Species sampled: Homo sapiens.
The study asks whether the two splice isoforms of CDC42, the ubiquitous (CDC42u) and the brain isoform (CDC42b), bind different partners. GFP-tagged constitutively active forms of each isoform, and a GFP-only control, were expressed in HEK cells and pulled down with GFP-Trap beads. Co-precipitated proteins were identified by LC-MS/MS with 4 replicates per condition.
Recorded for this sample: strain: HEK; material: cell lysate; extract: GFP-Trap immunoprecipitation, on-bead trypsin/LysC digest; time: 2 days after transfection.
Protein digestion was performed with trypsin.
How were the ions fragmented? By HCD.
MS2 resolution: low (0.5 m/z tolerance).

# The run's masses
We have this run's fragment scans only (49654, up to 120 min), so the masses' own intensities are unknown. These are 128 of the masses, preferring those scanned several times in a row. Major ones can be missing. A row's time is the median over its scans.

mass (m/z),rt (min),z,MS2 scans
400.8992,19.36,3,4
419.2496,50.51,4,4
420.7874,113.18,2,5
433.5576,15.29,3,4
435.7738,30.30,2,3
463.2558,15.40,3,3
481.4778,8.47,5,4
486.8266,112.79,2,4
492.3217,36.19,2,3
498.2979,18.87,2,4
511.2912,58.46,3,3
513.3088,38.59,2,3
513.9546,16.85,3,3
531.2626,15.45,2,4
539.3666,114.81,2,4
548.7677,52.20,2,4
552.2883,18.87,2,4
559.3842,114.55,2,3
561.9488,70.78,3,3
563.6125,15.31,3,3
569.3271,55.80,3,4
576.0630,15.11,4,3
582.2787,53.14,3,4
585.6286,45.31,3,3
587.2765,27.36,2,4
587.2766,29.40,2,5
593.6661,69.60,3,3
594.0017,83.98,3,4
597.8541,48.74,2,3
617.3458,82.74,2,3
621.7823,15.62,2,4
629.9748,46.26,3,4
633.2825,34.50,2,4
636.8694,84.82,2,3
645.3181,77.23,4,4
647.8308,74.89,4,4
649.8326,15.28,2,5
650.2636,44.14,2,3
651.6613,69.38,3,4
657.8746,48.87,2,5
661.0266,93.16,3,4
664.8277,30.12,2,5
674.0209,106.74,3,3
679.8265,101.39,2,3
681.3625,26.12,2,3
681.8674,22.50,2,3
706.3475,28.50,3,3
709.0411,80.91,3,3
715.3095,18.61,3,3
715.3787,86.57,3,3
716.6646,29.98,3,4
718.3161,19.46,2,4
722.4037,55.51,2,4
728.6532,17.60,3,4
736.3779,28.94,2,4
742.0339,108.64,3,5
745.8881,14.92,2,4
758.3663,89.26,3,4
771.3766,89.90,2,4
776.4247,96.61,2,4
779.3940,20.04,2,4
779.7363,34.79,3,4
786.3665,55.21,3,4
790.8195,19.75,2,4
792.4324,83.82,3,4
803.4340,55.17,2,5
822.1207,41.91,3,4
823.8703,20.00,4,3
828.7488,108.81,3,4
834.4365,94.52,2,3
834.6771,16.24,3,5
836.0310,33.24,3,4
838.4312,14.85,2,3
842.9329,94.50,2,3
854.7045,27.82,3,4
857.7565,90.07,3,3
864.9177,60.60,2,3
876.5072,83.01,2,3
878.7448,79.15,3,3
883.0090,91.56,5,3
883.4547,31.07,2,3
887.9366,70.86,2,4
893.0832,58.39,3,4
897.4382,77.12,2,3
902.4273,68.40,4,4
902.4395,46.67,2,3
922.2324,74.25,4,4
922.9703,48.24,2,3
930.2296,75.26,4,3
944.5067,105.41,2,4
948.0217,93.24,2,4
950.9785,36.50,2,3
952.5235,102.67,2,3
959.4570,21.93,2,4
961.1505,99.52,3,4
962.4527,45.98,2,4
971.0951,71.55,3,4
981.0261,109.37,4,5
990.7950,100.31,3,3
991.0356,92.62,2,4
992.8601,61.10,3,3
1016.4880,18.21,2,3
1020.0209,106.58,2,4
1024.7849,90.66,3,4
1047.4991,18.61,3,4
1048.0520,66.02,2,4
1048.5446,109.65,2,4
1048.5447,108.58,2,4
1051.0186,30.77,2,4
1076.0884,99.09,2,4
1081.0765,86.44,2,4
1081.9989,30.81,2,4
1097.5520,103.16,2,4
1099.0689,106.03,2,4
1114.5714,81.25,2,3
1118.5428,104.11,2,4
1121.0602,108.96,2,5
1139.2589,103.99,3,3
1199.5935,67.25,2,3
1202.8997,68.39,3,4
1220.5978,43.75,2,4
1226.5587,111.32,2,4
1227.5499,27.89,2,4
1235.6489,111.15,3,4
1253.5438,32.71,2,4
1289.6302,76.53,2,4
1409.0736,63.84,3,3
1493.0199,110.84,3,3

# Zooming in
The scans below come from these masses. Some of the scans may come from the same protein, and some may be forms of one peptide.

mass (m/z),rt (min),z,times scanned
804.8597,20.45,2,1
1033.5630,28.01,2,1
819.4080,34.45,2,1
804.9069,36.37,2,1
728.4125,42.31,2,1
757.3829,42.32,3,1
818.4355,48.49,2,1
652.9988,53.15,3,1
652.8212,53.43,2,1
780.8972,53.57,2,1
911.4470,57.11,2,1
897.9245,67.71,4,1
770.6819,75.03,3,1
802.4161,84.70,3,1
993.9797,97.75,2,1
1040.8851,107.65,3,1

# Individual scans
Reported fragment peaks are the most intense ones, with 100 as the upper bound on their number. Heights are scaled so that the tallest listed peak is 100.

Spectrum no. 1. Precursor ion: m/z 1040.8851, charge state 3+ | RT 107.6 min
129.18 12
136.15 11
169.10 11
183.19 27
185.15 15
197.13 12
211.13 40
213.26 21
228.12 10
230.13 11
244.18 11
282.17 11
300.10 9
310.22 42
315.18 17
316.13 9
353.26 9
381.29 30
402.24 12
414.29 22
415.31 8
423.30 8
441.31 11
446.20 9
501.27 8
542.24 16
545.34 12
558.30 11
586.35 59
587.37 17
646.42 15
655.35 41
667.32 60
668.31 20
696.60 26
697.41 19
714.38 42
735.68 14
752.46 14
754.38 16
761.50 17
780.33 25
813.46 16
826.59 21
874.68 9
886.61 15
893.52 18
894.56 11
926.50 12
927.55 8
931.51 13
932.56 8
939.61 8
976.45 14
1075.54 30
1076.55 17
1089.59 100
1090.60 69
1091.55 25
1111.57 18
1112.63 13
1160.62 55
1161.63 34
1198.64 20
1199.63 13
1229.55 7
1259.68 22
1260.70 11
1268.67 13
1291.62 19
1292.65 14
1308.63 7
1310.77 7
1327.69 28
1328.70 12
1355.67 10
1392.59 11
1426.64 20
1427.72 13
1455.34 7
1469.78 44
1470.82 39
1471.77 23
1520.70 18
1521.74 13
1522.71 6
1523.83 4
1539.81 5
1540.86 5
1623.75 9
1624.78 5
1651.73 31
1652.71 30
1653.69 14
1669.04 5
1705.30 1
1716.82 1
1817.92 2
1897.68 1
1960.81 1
Fragment ions:
y2 +YK	310.22
y3 +M	441.31
y5 +PE	667.32
y6 +L	780.33
y7 +I	893.52
y9 +PV	1089.59
y9^2	545.34
y10 +A	1160.62
y11 +V	1259.68
y13 +PL	1469.78
y13^2	735.68
b8	976.45
b9 +V	1075.54
b11 +TD	1291.62
b11^2	646.42
b12 +T	1392.59
b13 +Q	1520.70
b14 +M	1651.73
b14^2	826.59
b16^2 +PL	931.51
y1-H2O	129.18
y3-H2O	423.30
y12-NH3	1355.67
a2	185.15
imm Y	136.15
y5 13C	668.31
y7 13C	894.56
b9 13C	1076.55
y9 13C	1090.60
y10 13C	1161.63
y11 13C	1260.70
b11 13C	1292.65
y13 13C	1470.82
b13 13C	1521.74
b14 13C	1652.71
Candidate sequences:
- VLTEFTREVTDTQMPLVAPVILPEMYK [very high]

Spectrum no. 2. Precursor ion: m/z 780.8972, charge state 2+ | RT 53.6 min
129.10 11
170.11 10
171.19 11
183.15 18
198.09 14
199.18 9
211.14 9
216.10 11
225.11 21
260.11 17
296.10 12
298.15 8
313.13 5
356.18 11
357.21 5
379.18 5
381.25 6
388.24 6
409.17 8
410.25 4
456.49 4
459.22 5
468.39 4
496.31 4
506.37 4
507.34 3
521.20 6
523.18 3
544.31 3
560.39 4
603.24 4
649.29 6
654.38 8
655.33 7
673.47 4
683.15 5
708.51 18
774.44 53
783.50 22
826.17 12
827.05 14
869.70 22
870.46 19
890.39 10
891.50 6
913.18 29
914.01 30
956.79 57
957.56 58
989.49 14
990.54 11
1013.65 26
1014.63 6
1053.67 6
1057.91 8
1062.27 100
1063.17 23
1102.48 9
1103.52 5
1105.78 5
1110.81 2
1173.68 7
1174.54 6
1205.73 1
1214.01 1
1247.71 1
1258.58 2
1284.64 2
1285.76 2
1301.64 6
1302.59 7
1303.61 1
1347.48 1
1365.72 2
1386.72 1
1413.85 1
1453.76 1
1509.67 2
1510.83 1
Fragment ions:
y3 +CEK	379.18
y5 +AA	521.20
y6 +Q	649.29
y8 +QL	890.39
y9 +V	989.49
y10 +L	1102.48
y11 +A	1173.68
y12 +Q	1301.64
b2 +MQ	260.11
b3 +Q	388.24
b4 +A	459.22
y1-H2O	129.10
y12-NH3	1284.64
b6-NH3	654.38
a5	544.31
y8 13C	891.50
y10 13C	1103.52
y11 13C	1174.54
Candidate sequences:
- MQQALVQLQAACEK [high]

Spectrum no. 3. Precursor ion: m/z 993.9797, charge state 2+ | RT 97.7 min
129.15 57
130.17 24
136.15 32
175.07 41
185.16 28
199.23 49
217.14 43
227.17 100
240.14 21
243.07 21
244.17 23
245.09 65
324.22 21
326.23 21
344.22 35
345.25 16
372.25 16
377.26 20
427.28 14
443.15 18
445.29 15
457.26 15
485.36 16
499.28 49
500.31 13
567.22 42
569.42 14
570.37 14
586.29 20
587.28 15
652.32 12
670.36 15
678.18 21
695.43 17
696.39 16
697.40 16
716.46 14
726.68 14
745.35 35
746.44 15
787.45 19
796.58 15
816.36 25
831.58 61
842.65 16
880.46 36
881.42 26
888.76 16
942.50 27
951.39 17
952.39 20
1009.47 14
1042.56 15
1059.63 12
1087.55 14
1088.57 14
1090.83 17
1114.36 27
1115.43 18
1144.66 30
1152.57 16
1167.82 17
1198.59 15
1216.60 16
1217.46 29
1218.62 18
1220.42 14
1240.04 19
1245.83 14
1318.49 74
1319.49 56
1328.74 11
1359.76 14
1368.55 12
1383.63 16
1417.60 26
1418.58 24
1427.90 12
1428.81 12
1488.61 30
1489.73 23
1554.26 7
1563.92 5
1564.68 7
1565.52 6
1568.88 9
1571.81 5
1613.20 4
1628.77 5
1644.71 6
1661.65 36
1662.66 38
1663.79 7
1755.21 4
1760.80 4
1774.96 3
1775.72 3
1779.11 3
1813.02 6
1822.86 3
Fragment ions:
y1 +R	175.07
y3 +SD	377.26
y8	942.50
y10 +GD	1114.36
y11 +C	1217.46
y12 +T	1318.49
y13 +V	1417.60
y14 +F	1564.68
y15 +P	1661.65
y15^2	831.58
y16 +V	1760.80
b2 +II	227.17
b3 +V	326.23
b5 +PF	570.37
y15-NH3	1644.71
a2	199.23
imm Y	136.15
y10 13C	1115.43
y11 13C	1218.62
y12 13C	1319.49
y13 13C	1418.58
y14 13C	1565.52
y15 13C	1662.66
Candidate sequences:
- IIVPFVTCGDLSSYDSDR [high]

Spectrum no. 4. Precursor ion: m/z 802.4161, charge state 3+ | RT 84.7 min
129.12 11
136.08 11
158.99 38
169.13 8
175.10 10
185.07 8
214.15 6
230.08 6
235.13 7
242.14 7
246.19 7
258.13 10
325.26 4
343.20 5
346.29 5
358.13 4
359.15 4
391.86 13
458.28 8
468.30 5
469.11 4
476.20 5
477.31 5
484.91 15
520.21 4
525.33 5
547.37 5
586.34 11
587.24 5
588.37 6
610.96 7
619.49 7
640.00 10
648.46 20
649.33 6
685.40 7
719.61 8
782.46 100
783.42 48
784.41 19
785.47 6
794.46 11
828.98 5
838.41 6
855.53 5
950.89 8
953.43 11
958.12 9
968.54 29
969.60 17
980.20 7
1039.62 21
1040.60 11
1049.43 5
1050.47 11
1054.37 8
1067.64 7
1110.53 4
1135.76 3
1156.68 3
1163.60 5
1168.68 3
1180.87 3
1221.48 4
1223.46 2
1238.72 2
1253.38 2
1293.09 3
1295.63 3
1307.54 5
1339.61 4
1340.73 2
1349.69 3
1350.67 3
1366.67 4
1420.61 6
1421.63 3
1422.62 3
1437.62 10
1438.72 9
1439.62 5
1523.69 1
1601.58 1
Fragment ions:
y1 +R	175.10
y4 +GLI	458.28
y5 +Q	586.34
y6 +V	685.40
y7 +P	782.46
y7^2	391.86
y8 +W	968.54
y8^2	484.91
y9 +A	1039.62
y10 +A	1110.53
y13 +GDG	1339.61
y15 +AL	1523.69
b2 +QI	242.14
b9	953.43
b13	1295.63
b13^2	648.46
b14 +A	1366.67
b15 +A	1437.62
b15^2	719.61
b10-NH3	1049.43
b15-NH3	1420.61
b21-H2O^2	1050.47
a2	214.15
imm W	158.99
y5 13C	587.24
y7 13C	783.42
y8 13C	969.60
y9 13C	1040.60
y13 13C	1340.73
b15-NH3 13C	1421.63
b15 13C	1438.72
Candidate sequences:
- QIEGHTICALGDGAAWPVQGLIR [high]

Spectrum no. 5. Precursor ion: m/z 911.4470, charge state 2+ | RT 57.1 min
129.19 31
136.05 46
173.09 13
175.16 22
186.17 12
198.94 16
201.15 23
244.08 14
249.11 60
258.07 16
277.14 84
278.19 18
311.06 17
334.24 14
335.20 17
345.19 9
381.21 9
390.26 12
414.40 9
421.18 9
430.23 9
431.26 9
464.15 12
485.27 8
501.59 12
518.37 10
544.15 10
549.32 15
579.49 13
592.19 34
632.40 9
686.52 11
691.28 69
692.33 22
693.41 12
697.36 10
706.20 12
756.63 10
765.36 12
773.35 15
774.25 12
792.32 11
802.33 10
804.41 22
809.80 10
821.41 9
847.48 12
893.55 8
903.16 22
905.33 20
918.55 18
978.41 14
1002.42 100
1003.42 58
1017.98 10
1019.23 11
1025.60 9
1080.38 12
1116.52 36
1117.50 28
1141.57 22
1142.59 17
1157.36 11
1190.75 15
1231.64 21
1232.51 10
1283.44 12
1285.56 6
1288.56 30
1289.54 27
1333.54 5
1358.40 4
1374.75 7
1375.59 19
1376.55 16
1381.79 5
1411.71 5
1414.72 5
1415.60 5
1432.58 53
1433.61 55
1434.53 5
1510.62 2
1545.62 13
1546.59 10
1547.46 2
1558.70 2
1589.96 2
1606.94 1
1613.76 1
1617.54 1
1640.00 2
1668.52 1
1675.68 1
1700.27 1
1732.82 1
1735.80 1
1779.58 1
Fragment ions:
y1 +R	175.16
y3 +GC	335.20
y4 +E	464.15
y5 +Q	592.19
y6 +V	691.28
y7 +I	804.41
y8 +T	905.33
y9 +P	1002.42
y10 +N	1116.52
y11 +D	1231.64
y12 +G	1288.56
y13 +S	1375.59
y14 +G	1432.58
y15 +I	1545.62
y15^2	773.35
b2 +YL	277.14
b3 +I	390.26
b7	706.20
y14-H2O	1414.72
b4-NH3	430.23
b8-H2O	802.33
a2	249.11
a8	792.32
y6 13C	692.33
y9 13C	1003.42
y10 13C	1117.50
y11 13C	1232.51
y12 13C	1289.54
y13 13C	1376.55
y14 13C	1433.61
y15 13C	1546.59
Candidate sequences:
- YLIGSGDNPTIVQEGCR [high]

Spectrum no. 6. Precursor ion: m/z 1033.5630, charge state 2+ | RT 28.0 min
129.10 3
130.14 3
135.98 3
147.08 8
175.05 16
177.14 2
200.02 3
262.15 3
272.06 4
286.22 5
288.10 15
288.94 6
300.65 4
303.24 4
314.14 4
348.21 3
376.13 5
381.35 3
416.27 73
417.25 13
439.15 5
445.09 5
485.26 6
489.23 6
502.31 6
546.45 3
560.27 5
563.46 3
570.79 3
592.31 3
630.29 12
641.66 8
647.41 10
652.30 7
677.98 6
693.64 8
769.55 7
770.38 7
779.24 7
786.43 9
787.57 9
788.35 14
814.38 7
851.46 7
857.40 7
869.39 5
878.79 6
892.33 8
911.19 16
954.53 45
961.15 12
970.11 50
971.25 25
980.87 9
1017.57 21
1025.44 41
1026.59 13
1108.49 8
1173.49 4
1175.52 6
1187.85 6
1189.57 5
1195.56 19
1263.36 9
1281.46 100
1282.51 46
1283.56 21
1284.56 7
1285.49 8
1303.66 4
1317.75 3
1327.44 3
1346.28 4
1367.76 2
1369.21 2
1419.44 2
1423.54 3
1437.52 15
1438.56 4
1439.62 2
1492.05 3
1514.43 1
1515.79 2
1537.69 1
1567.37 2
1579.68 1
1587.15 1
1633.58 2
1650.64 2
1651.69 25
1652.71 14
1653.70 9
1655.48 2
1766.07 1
Fragment ions:
y1 +R	175.05
y2 +K	303.24
y3 +W	489.23
y4 +A	560.27
b9	857.40
y2-NH3	286.22
b3-H2O	272.06
a3	262.15
Candidate sequences:
- M(+15.99)AALGRPGSGPRAAVPAWKR picked at isotope +1 [very low]

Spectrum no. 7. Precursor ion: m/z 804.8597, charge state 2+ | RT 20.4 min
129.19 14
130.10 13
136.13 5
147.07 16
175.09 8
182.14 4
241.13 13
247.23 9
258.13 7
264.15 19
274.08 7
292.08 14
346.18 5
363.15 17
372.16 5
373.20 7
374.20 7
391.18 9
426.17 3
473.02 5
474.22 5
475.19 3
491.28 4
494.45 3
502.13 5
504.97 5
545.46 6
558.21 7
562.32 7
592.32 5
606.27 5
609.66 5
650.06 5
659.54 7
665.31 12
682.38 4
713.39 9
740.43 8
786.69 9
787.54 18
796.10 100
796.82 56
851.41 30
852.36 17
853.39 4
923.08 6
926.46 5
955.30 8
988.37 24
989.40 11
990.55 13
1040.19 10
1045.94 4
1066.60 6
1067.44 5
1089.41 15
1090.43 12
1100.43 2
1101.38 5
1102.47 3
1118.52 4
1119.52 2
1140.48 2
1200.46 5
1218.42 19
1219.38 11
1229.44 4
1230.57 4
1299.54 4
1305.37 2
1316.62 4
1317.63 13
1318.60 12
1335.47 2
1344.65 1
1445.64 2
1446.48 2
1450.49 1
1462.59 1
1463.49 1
Fragment ions:
y1 +K	147.07
y4 +QSE	491.28
y5 +A	562.32
y6 +C	665.31
y7 +W	851.41
y7^2	426.17
y8 +H	988.37
y9 +T	1089.41
y10 +E	1218.42
y10^2	609.66
y11 +V	1317.63
b2 +QY	292.08
b3 +V	391.18
b9	1118.52
y2-H2O	258.13
y3-NH3	346.18
y10-H2O	1200.46
y11-H2O	1299.54
b2-H2O	274.08
b3-H2O	373.20
b4-H2O	502.13
b7-H2O	926.46
b9-H2O	1100.43
b9-NH3	1101.38
b10-NH3	1229.44
b11-NH3	1316.62
b12-NH3	1445.64
a2	264.15
y3 or a3	363.15
prec-H2O^2	796.10
prec-NH3^2	796.82
imm Y	136.13
y7 13C	852.36
y8 13C	989.40
y9 13C	1090.43
b9-NH3 13C	1102.47
b9 13C	1119.52
y10 13C	1219.38
b10-NH3 13C	1230.57
y11 13C	1318.60
b12-NH3 13C	1446.48
Candidate sequences:
- QYVETHWCAQSEK [high]

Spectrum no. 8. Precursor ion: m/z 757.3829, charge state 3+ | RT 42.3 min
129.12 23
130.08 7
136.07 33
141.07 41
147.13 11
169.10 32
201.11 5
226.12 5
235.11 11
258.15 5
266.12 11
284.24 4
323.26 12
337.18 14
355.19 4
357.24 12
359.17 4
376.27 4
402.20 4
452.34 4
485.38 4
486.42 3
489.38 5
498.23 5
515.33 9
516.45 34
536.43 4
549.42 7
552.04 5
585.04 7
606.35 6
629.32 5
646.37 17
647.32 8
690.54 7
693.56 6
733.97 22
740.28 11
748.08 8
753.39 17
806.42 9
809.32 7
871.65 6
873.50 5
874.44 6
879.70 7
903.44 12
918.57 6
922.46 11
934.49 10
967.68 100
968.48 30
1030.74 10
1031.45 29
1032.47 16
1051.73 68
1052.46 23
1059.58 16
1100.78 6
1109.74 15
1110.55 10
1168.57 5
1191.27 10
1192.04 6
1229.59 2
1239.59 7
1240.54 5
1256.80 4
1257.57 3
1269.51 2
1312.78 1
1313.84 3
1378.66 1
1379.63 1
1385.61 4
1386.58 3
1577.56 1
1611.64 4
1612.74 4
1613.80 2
Fragment ions:
y1 +K	147.13
y3 +PL	357.24
y7	806.42
y9 +GA	934.49
y10 +P	1031.45
y10^2	516.45
y11^2 +A	552.04
y14 +PGE	1385.61
y14^2	693.56
y16 +PE	1611.64
y19^2 +PPK	967.68
y21^2 +PA	1051.73
y22^3 +P	733.97
b2 +AP	169.10
b3 +P	266.12
b4 +A	337.18
b12	1168.57
b12^2	585.04
b13 +A	1239.59
y1-H2O	129.12
a2	141.07
y10 13C	1032.47
b13 13C	1240.54
y14 13C	1386.58
y16 13C	1612.74
Candidate sequences:
- APPAPPKPEPGEAPGASQCMPLK [high]

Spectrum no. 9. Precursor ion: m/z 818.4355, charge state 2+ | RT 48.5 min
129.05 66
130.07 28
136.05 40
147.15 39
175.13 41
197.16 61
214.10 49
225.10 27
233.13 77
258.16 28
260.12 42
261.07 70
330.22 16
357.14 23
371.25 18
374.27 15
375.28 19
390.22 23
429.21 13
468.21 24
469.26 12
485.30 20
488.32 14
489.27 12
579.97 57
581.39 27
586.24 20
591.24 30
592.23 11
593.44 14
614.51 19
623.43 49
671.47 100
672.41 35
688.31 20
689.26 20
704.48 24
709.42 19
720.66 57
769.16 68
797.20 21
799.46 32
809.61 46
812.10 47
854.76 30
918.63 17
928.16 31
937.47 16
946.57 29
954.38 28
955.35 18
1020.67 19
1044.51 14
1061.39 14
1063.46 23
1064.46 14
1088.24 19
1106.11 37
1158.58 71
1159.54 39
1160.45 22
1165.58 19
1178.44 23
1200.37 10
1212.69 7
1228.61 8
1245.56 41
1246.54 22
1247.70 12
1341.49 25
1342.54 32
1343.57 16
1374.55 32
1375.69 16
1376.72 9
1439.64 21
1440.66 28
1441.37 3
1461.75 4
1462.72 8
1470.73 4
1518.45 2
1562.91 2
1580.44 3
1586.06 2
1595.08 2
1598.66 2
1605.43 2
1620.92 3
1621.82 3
Fragment ions:
y1 +R	175.13
y3 +AK	374.27
y6 +PSI	671.47
y7 +Q	799.46
y8 +F	946.57
y10 +PD	1158.58
y10^2	579.97
y11 +S	1245.56
y11^2	623.43
y12 +E	1374.55
b2 +FL	261.07
b3 +E	390.22
b6 +SPD	689.26
y3-NH3	357.14
y11-NH3	1228.61
y13-NH3	1470.73
a2	233.13
b9-NH3 or y9-NH3	1044.51
b9 or y9	1061.39
y6 13C	672.41
y10 13C	1159.54
y11 13C	1246.54
y12 13C	1375.69
Candidate sequences:
- FLESPDFQPSIAKR picked at isotope +1 [very high]

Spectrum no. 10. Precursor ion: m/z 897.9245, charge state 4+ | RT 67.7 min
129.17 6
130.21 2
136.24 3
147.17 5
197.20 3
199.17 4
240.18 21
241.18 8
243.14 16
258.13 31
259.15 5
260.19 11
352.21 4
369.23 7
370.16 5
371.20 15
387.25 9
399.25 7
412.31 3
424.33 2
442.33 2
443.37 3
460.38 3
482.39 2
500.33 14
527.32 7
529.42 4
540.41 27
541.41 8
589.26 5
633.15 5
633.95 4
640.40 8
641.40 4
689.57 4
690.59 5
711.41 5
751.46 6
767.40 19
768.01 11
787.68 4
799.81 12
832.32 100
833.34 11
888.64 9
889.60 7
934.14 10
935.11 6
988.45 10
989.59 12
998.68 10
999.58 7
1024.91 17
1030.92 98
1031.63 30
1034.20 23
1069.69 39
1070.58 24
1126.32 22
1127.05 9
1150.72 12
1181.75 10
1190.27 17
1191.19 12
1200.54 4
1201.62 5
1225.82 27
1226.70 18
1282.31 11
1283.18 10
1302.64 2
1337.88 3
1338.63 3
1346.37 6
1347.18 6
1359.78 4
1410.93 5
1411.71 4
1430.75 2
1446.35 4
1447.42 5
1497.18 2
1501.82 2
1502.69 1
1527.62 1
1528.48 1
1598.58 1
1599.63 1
Fragment ions: no ion series assigned
Candidate sequences: no reliable match

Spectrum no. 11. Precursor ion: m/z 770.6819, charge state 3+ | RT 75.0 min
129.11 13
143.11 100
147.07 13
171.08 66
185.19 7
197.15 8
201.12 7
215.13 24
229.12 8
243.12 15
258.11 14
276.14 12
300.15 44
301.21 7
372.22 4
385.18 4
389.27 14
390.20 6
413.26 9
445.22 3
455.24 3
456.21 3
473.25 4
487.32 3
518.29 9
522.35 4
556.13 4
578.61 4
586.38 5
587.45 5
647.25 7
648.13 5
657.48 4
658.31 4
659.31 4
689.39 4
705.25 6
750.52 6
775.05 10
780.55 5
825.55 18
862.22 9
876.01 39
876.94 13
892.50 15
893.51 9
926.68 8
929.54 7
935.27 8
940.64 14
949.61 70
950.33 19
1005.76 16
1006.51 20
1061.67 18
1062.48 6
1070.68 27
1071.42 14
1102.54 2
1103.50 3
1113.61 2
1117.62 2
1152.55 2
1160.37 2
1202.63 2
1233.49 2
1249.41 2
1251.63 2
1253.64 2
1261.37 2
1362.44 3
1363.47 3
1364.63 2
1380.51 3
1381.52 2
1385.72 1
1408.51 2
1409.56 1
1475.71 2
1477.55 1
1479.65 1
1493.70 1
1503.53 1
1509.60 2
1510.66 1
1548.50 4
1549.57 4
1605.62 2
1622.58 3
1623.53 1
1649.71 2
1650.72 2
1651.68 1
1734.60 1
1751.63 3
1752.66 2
Fragment ions: no ion series assigned
Candidate sequences: no peptide assigned

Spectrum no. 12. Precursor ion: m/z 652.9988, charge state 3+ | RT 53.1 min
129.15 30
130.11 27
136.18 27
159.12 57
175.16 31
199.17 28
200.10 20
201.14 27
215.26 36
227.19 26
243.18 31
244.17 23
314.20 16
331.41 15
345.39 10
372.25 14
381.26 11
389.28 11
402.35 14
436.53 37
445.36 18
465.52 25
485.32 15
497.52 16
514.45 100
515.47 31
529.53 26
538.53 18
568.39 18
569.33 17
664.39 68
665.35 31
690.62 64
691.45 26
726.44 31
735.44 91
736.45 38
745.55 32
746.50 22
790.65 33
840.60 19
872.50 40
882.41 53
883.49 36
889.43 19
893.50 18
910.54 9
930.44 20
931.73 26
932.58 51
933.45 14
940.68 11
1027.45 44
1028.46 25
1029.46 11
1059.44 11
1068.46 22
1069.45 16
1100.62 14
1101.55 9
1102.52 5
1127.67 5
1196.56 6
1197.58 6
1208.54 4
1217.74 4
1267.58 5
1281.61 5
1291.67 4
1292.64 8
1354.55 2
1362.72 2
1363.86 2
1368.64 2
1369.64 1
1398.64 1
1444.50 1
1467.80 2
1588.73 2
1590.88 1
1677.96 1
Fragment ions:
y1 +R	175.16
y3 +TL	389.28
y6 +GAF	664.39
y7 +A	735.44
y8 +F	882.41
y9 +W	1068.46
y10 +Q	1196.56
y11 +A	1267.58
y12 +S	1354.55
b7^2	381.26
b8 +Q	889.43
b8^2	445.36
b9^2 +W	538.53
y3-NH3	372.25
imm W	159.12
y6 13C	665.35
y7 13C	736.45
y8 13C	883.49
y9 13C	1069.45
Candidate sequences:
- QHSLHSAQWFAGAFTLR [very high]

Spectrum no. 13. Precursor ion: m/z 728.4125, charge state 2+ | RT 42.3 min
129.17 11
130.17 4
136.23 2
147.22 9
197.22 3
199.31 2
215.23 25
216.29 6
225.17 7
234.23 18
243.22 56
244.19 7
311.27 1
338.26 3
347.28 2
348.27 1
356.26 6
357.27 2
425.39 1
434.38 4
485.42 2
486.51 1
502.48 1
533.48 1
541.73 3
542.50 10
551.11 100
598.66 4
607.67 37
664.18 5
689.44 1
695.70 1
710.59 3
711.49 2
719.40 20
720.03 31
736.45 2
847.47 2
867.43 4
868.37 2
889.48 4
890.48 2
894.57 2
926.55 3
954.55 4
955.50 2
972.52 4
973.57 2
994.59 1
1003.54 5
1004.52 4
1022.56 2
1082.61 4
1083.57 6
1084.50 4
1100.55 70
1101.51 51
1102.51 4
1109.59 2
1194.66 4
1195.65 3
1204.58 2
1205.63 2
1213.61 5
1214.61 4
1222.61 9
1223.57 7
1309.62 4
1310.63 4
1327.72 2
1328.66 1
Fragment ions:
y1 +K	147.22
y2 +S	234.23
y3 +I	347.28
y4 +S	434.38
y8	889.48
y9 +N	1003.54
y10 +P	1100.55
y10^2	551.11
y11 +L	1213.61
y11^2	607.67
y12^2 +L	664.18
b2 +EL	243.22
b3 +L	356.26
b9	1022.56
b10 +S	1109.59
b11 +I	1222.61
b12 +S	1309.62
y1-H2O	129.17
y10-H2O	1082.61
y10-NH3	1083.57
b2-H2O	225.17
b3-H2O	338.26
b11-H2O	1204.58
a2	215.23
a11	1194.66
b3 13C	357.27
y8 13C	890.48
y10-NH3 13C	1084.50
y10 13C	1101.51
y11 13C	1214.61
b11 13C	1223.57
Candidate sequences:
- ELLPNGLRESISK [very high]

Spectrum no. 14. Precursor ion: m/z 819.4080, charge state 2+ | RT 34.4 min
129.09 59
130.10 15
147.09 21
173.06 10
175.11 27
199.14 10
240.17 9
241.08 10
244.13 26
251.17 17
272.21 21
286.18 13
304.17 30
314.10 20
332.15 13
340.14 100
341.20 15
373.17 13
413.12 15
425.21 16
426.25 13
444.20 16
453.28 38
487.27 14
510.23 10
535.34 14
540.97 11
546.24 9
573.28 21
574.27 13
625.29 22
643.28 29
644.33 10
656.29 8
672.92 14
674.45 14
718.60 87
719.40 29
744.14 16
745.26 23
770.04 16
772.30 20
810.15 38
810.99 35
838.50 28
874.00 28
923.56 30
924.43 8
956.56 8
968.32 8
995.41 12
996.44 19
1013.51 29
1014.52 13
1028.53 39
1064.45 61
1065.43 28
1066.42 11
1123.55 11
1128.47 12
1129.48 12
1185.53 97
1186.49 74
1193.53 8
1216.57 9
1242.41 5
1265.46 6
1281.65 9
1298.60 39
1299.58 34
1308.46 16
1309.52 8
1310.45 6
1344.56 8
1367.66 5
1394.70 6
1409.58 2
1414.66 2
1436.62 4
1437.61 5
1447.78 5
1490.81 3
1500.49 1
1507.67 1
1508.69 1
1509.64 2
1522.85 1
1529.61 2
Fragment ions:
y2 +PR	272.21
y3 +T	373.17
y4 +N	487.27
y6 +GV	643.28
y7 +E	772.30
y9 +QL	1013.51
y10 +D	1128.47
y11 +G	1185.53
y12 +L	1298.60
y13^2 +H	718.60
y14^2 +C	770.04
b3 +VCH	340.14
b4 +L	453.28
b5 +G	510.23
b6 +D	625.29
b9 +QLE	995.41
b12 +GVN	1265.46
y12-NH3	1281.65
a4	425.21
a11	1123.55
y1 or a2	175.11
prec-H2O^2	810.15
y6 13C	644.33
y9 13C	1014.52
y11 13C	1186.49
y12 13C	1299.58
Candidate sequences:
- VCHLGDQLEGVNTPR [high]

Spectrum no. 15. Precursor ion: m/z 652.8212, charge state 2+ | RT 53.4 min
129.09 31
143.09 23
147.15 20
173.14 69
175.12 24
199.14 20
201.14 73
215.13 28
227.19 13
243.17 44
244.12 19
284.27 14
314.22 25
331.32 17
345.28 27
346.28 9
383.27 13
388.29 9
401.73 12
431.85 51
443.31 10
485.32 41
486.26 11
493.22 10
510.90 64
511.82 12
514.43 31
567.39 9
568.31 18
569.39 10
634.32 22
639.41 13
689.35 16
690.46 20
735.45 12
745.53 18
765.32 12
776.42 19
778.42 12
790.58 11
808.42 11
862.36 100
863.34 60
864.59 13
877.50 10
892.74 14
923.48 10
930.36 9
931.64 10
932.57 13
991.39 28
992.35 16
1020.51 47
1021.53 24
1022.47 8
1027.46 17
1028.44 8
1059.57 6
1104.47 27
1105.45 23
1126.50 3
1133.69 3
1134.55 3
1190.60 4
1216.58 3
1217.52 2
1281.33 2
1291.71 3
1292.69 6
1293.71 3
Fragment ions:
y1 +R	175.12
y3 +GL	345.28
y6 +ACD	634.32
y7 +M	765.32
y7^2	383.27
y8 +P	862.36
y8^2	431.85
y9 +E	991.39
y10 +I	1104.47
b2 +TV	201.14
b3 +I	314.22
b4 +E	443.31
a2	173.14
y8 13C	863.34
y9 13C	992.35
y10 13C	1105.45
Candidate sequences:
- TVIEPMACDGLR [high]

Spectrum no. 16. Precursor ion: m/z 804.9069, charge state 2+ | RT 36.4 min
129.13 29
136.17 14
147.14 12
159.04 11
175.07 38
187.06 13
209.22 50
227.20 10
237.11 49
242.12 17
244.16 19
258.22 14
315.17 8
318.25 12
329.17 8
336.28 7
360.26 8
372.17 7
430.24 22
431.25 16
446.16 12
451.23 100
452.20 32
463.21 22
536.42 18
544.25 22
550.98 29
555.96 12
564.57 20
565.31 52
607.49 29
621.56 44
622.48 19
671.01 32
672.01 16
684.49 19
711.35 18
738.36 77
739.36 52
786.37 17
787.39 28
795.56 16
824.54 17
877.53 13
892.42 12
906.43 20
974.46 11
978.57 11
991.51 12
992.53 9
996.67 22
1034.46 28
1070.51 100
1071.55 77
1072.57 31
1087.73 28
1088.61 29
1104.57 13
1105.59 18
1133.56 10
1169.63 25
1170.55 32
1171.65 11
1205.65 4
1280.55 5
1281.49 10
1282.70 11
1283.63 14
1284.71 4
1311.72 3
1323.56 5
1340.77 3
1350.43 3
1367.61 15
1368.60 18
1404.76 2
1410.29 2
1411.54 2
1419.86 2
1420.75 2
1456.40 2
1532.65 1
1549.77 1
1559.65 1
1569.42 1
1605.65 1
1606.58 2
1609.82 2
Fragment ions:
y1 +R	175.07
y4 +EEC	536.42
y7 +EQL	906.43
y8 +K	1034.46
y9 +V	1133.56
y10 +F	1280.55
y11 +S	1367.61
y11^2	684.49
b2 +LQ	242.12
b3 +S	329.17
y11-NH3	1350.43
Candidate sequences:
- LQSFVKEQLEECR [high]

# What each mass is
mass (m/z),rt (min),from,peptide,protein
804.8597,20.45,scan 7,QYVETHWCAQSEK,IPO9
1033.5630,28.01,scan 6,M(+15.99)AALGRPGSGPRAAVPAWKR picked at isotope +1 (only a guess),-
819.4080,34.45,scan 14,VCHLGDQLEGVNTPR,EXOC5
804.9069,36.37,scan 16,LQSFVKEQLEECR,EXOC5
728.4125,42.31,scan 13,ELLPNGLRESISK,IPO9
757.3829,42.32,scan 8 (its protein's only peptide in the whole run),APPAPPKPEPGEAPGASQCMPLK,ERF (rests on one peptide)
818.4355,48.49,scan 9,FLESPDFQPSIAKR picked at isotope +1,PPP2R5A
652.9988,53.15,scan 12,QHSLHSAQWFAGAFTLR,TUBGCP2
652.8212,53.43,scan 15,TVIEPMACDGLR,ATP2B4
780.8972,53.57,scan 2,MQQALVQLQAACEK,AMOT
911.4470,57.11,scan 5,YLIGSGDNPTIVQEGCR,ANKLE2
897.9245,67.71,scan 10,unassigned,-
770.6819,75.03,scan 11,unassigned,-
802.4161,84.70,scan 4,QIEGHTICALGDGAAWPVQGLIR,NDUFV1
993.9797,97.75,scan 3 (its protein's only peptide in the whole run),IIVPFVTCGDLSSYDSDR,FTSJ1 (rests on one peptide)
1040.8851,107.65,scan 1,VLTEFTREVTDTQMPLVAPVILPEMYK,IPO9

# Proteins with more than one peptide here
- Scans 1, 7 and 13: 3 peptides of Importin-9 (IPO9, Q96P70). These scans cover residues 83-95, 111-123 and 169-195 of its 1041 residues.
- Scans 14 and 16: 2 peptides of Exocyst complex component 5 (EXOC5, O00471). These scans cover residues 110-124 and 284-296 of its 708 residues.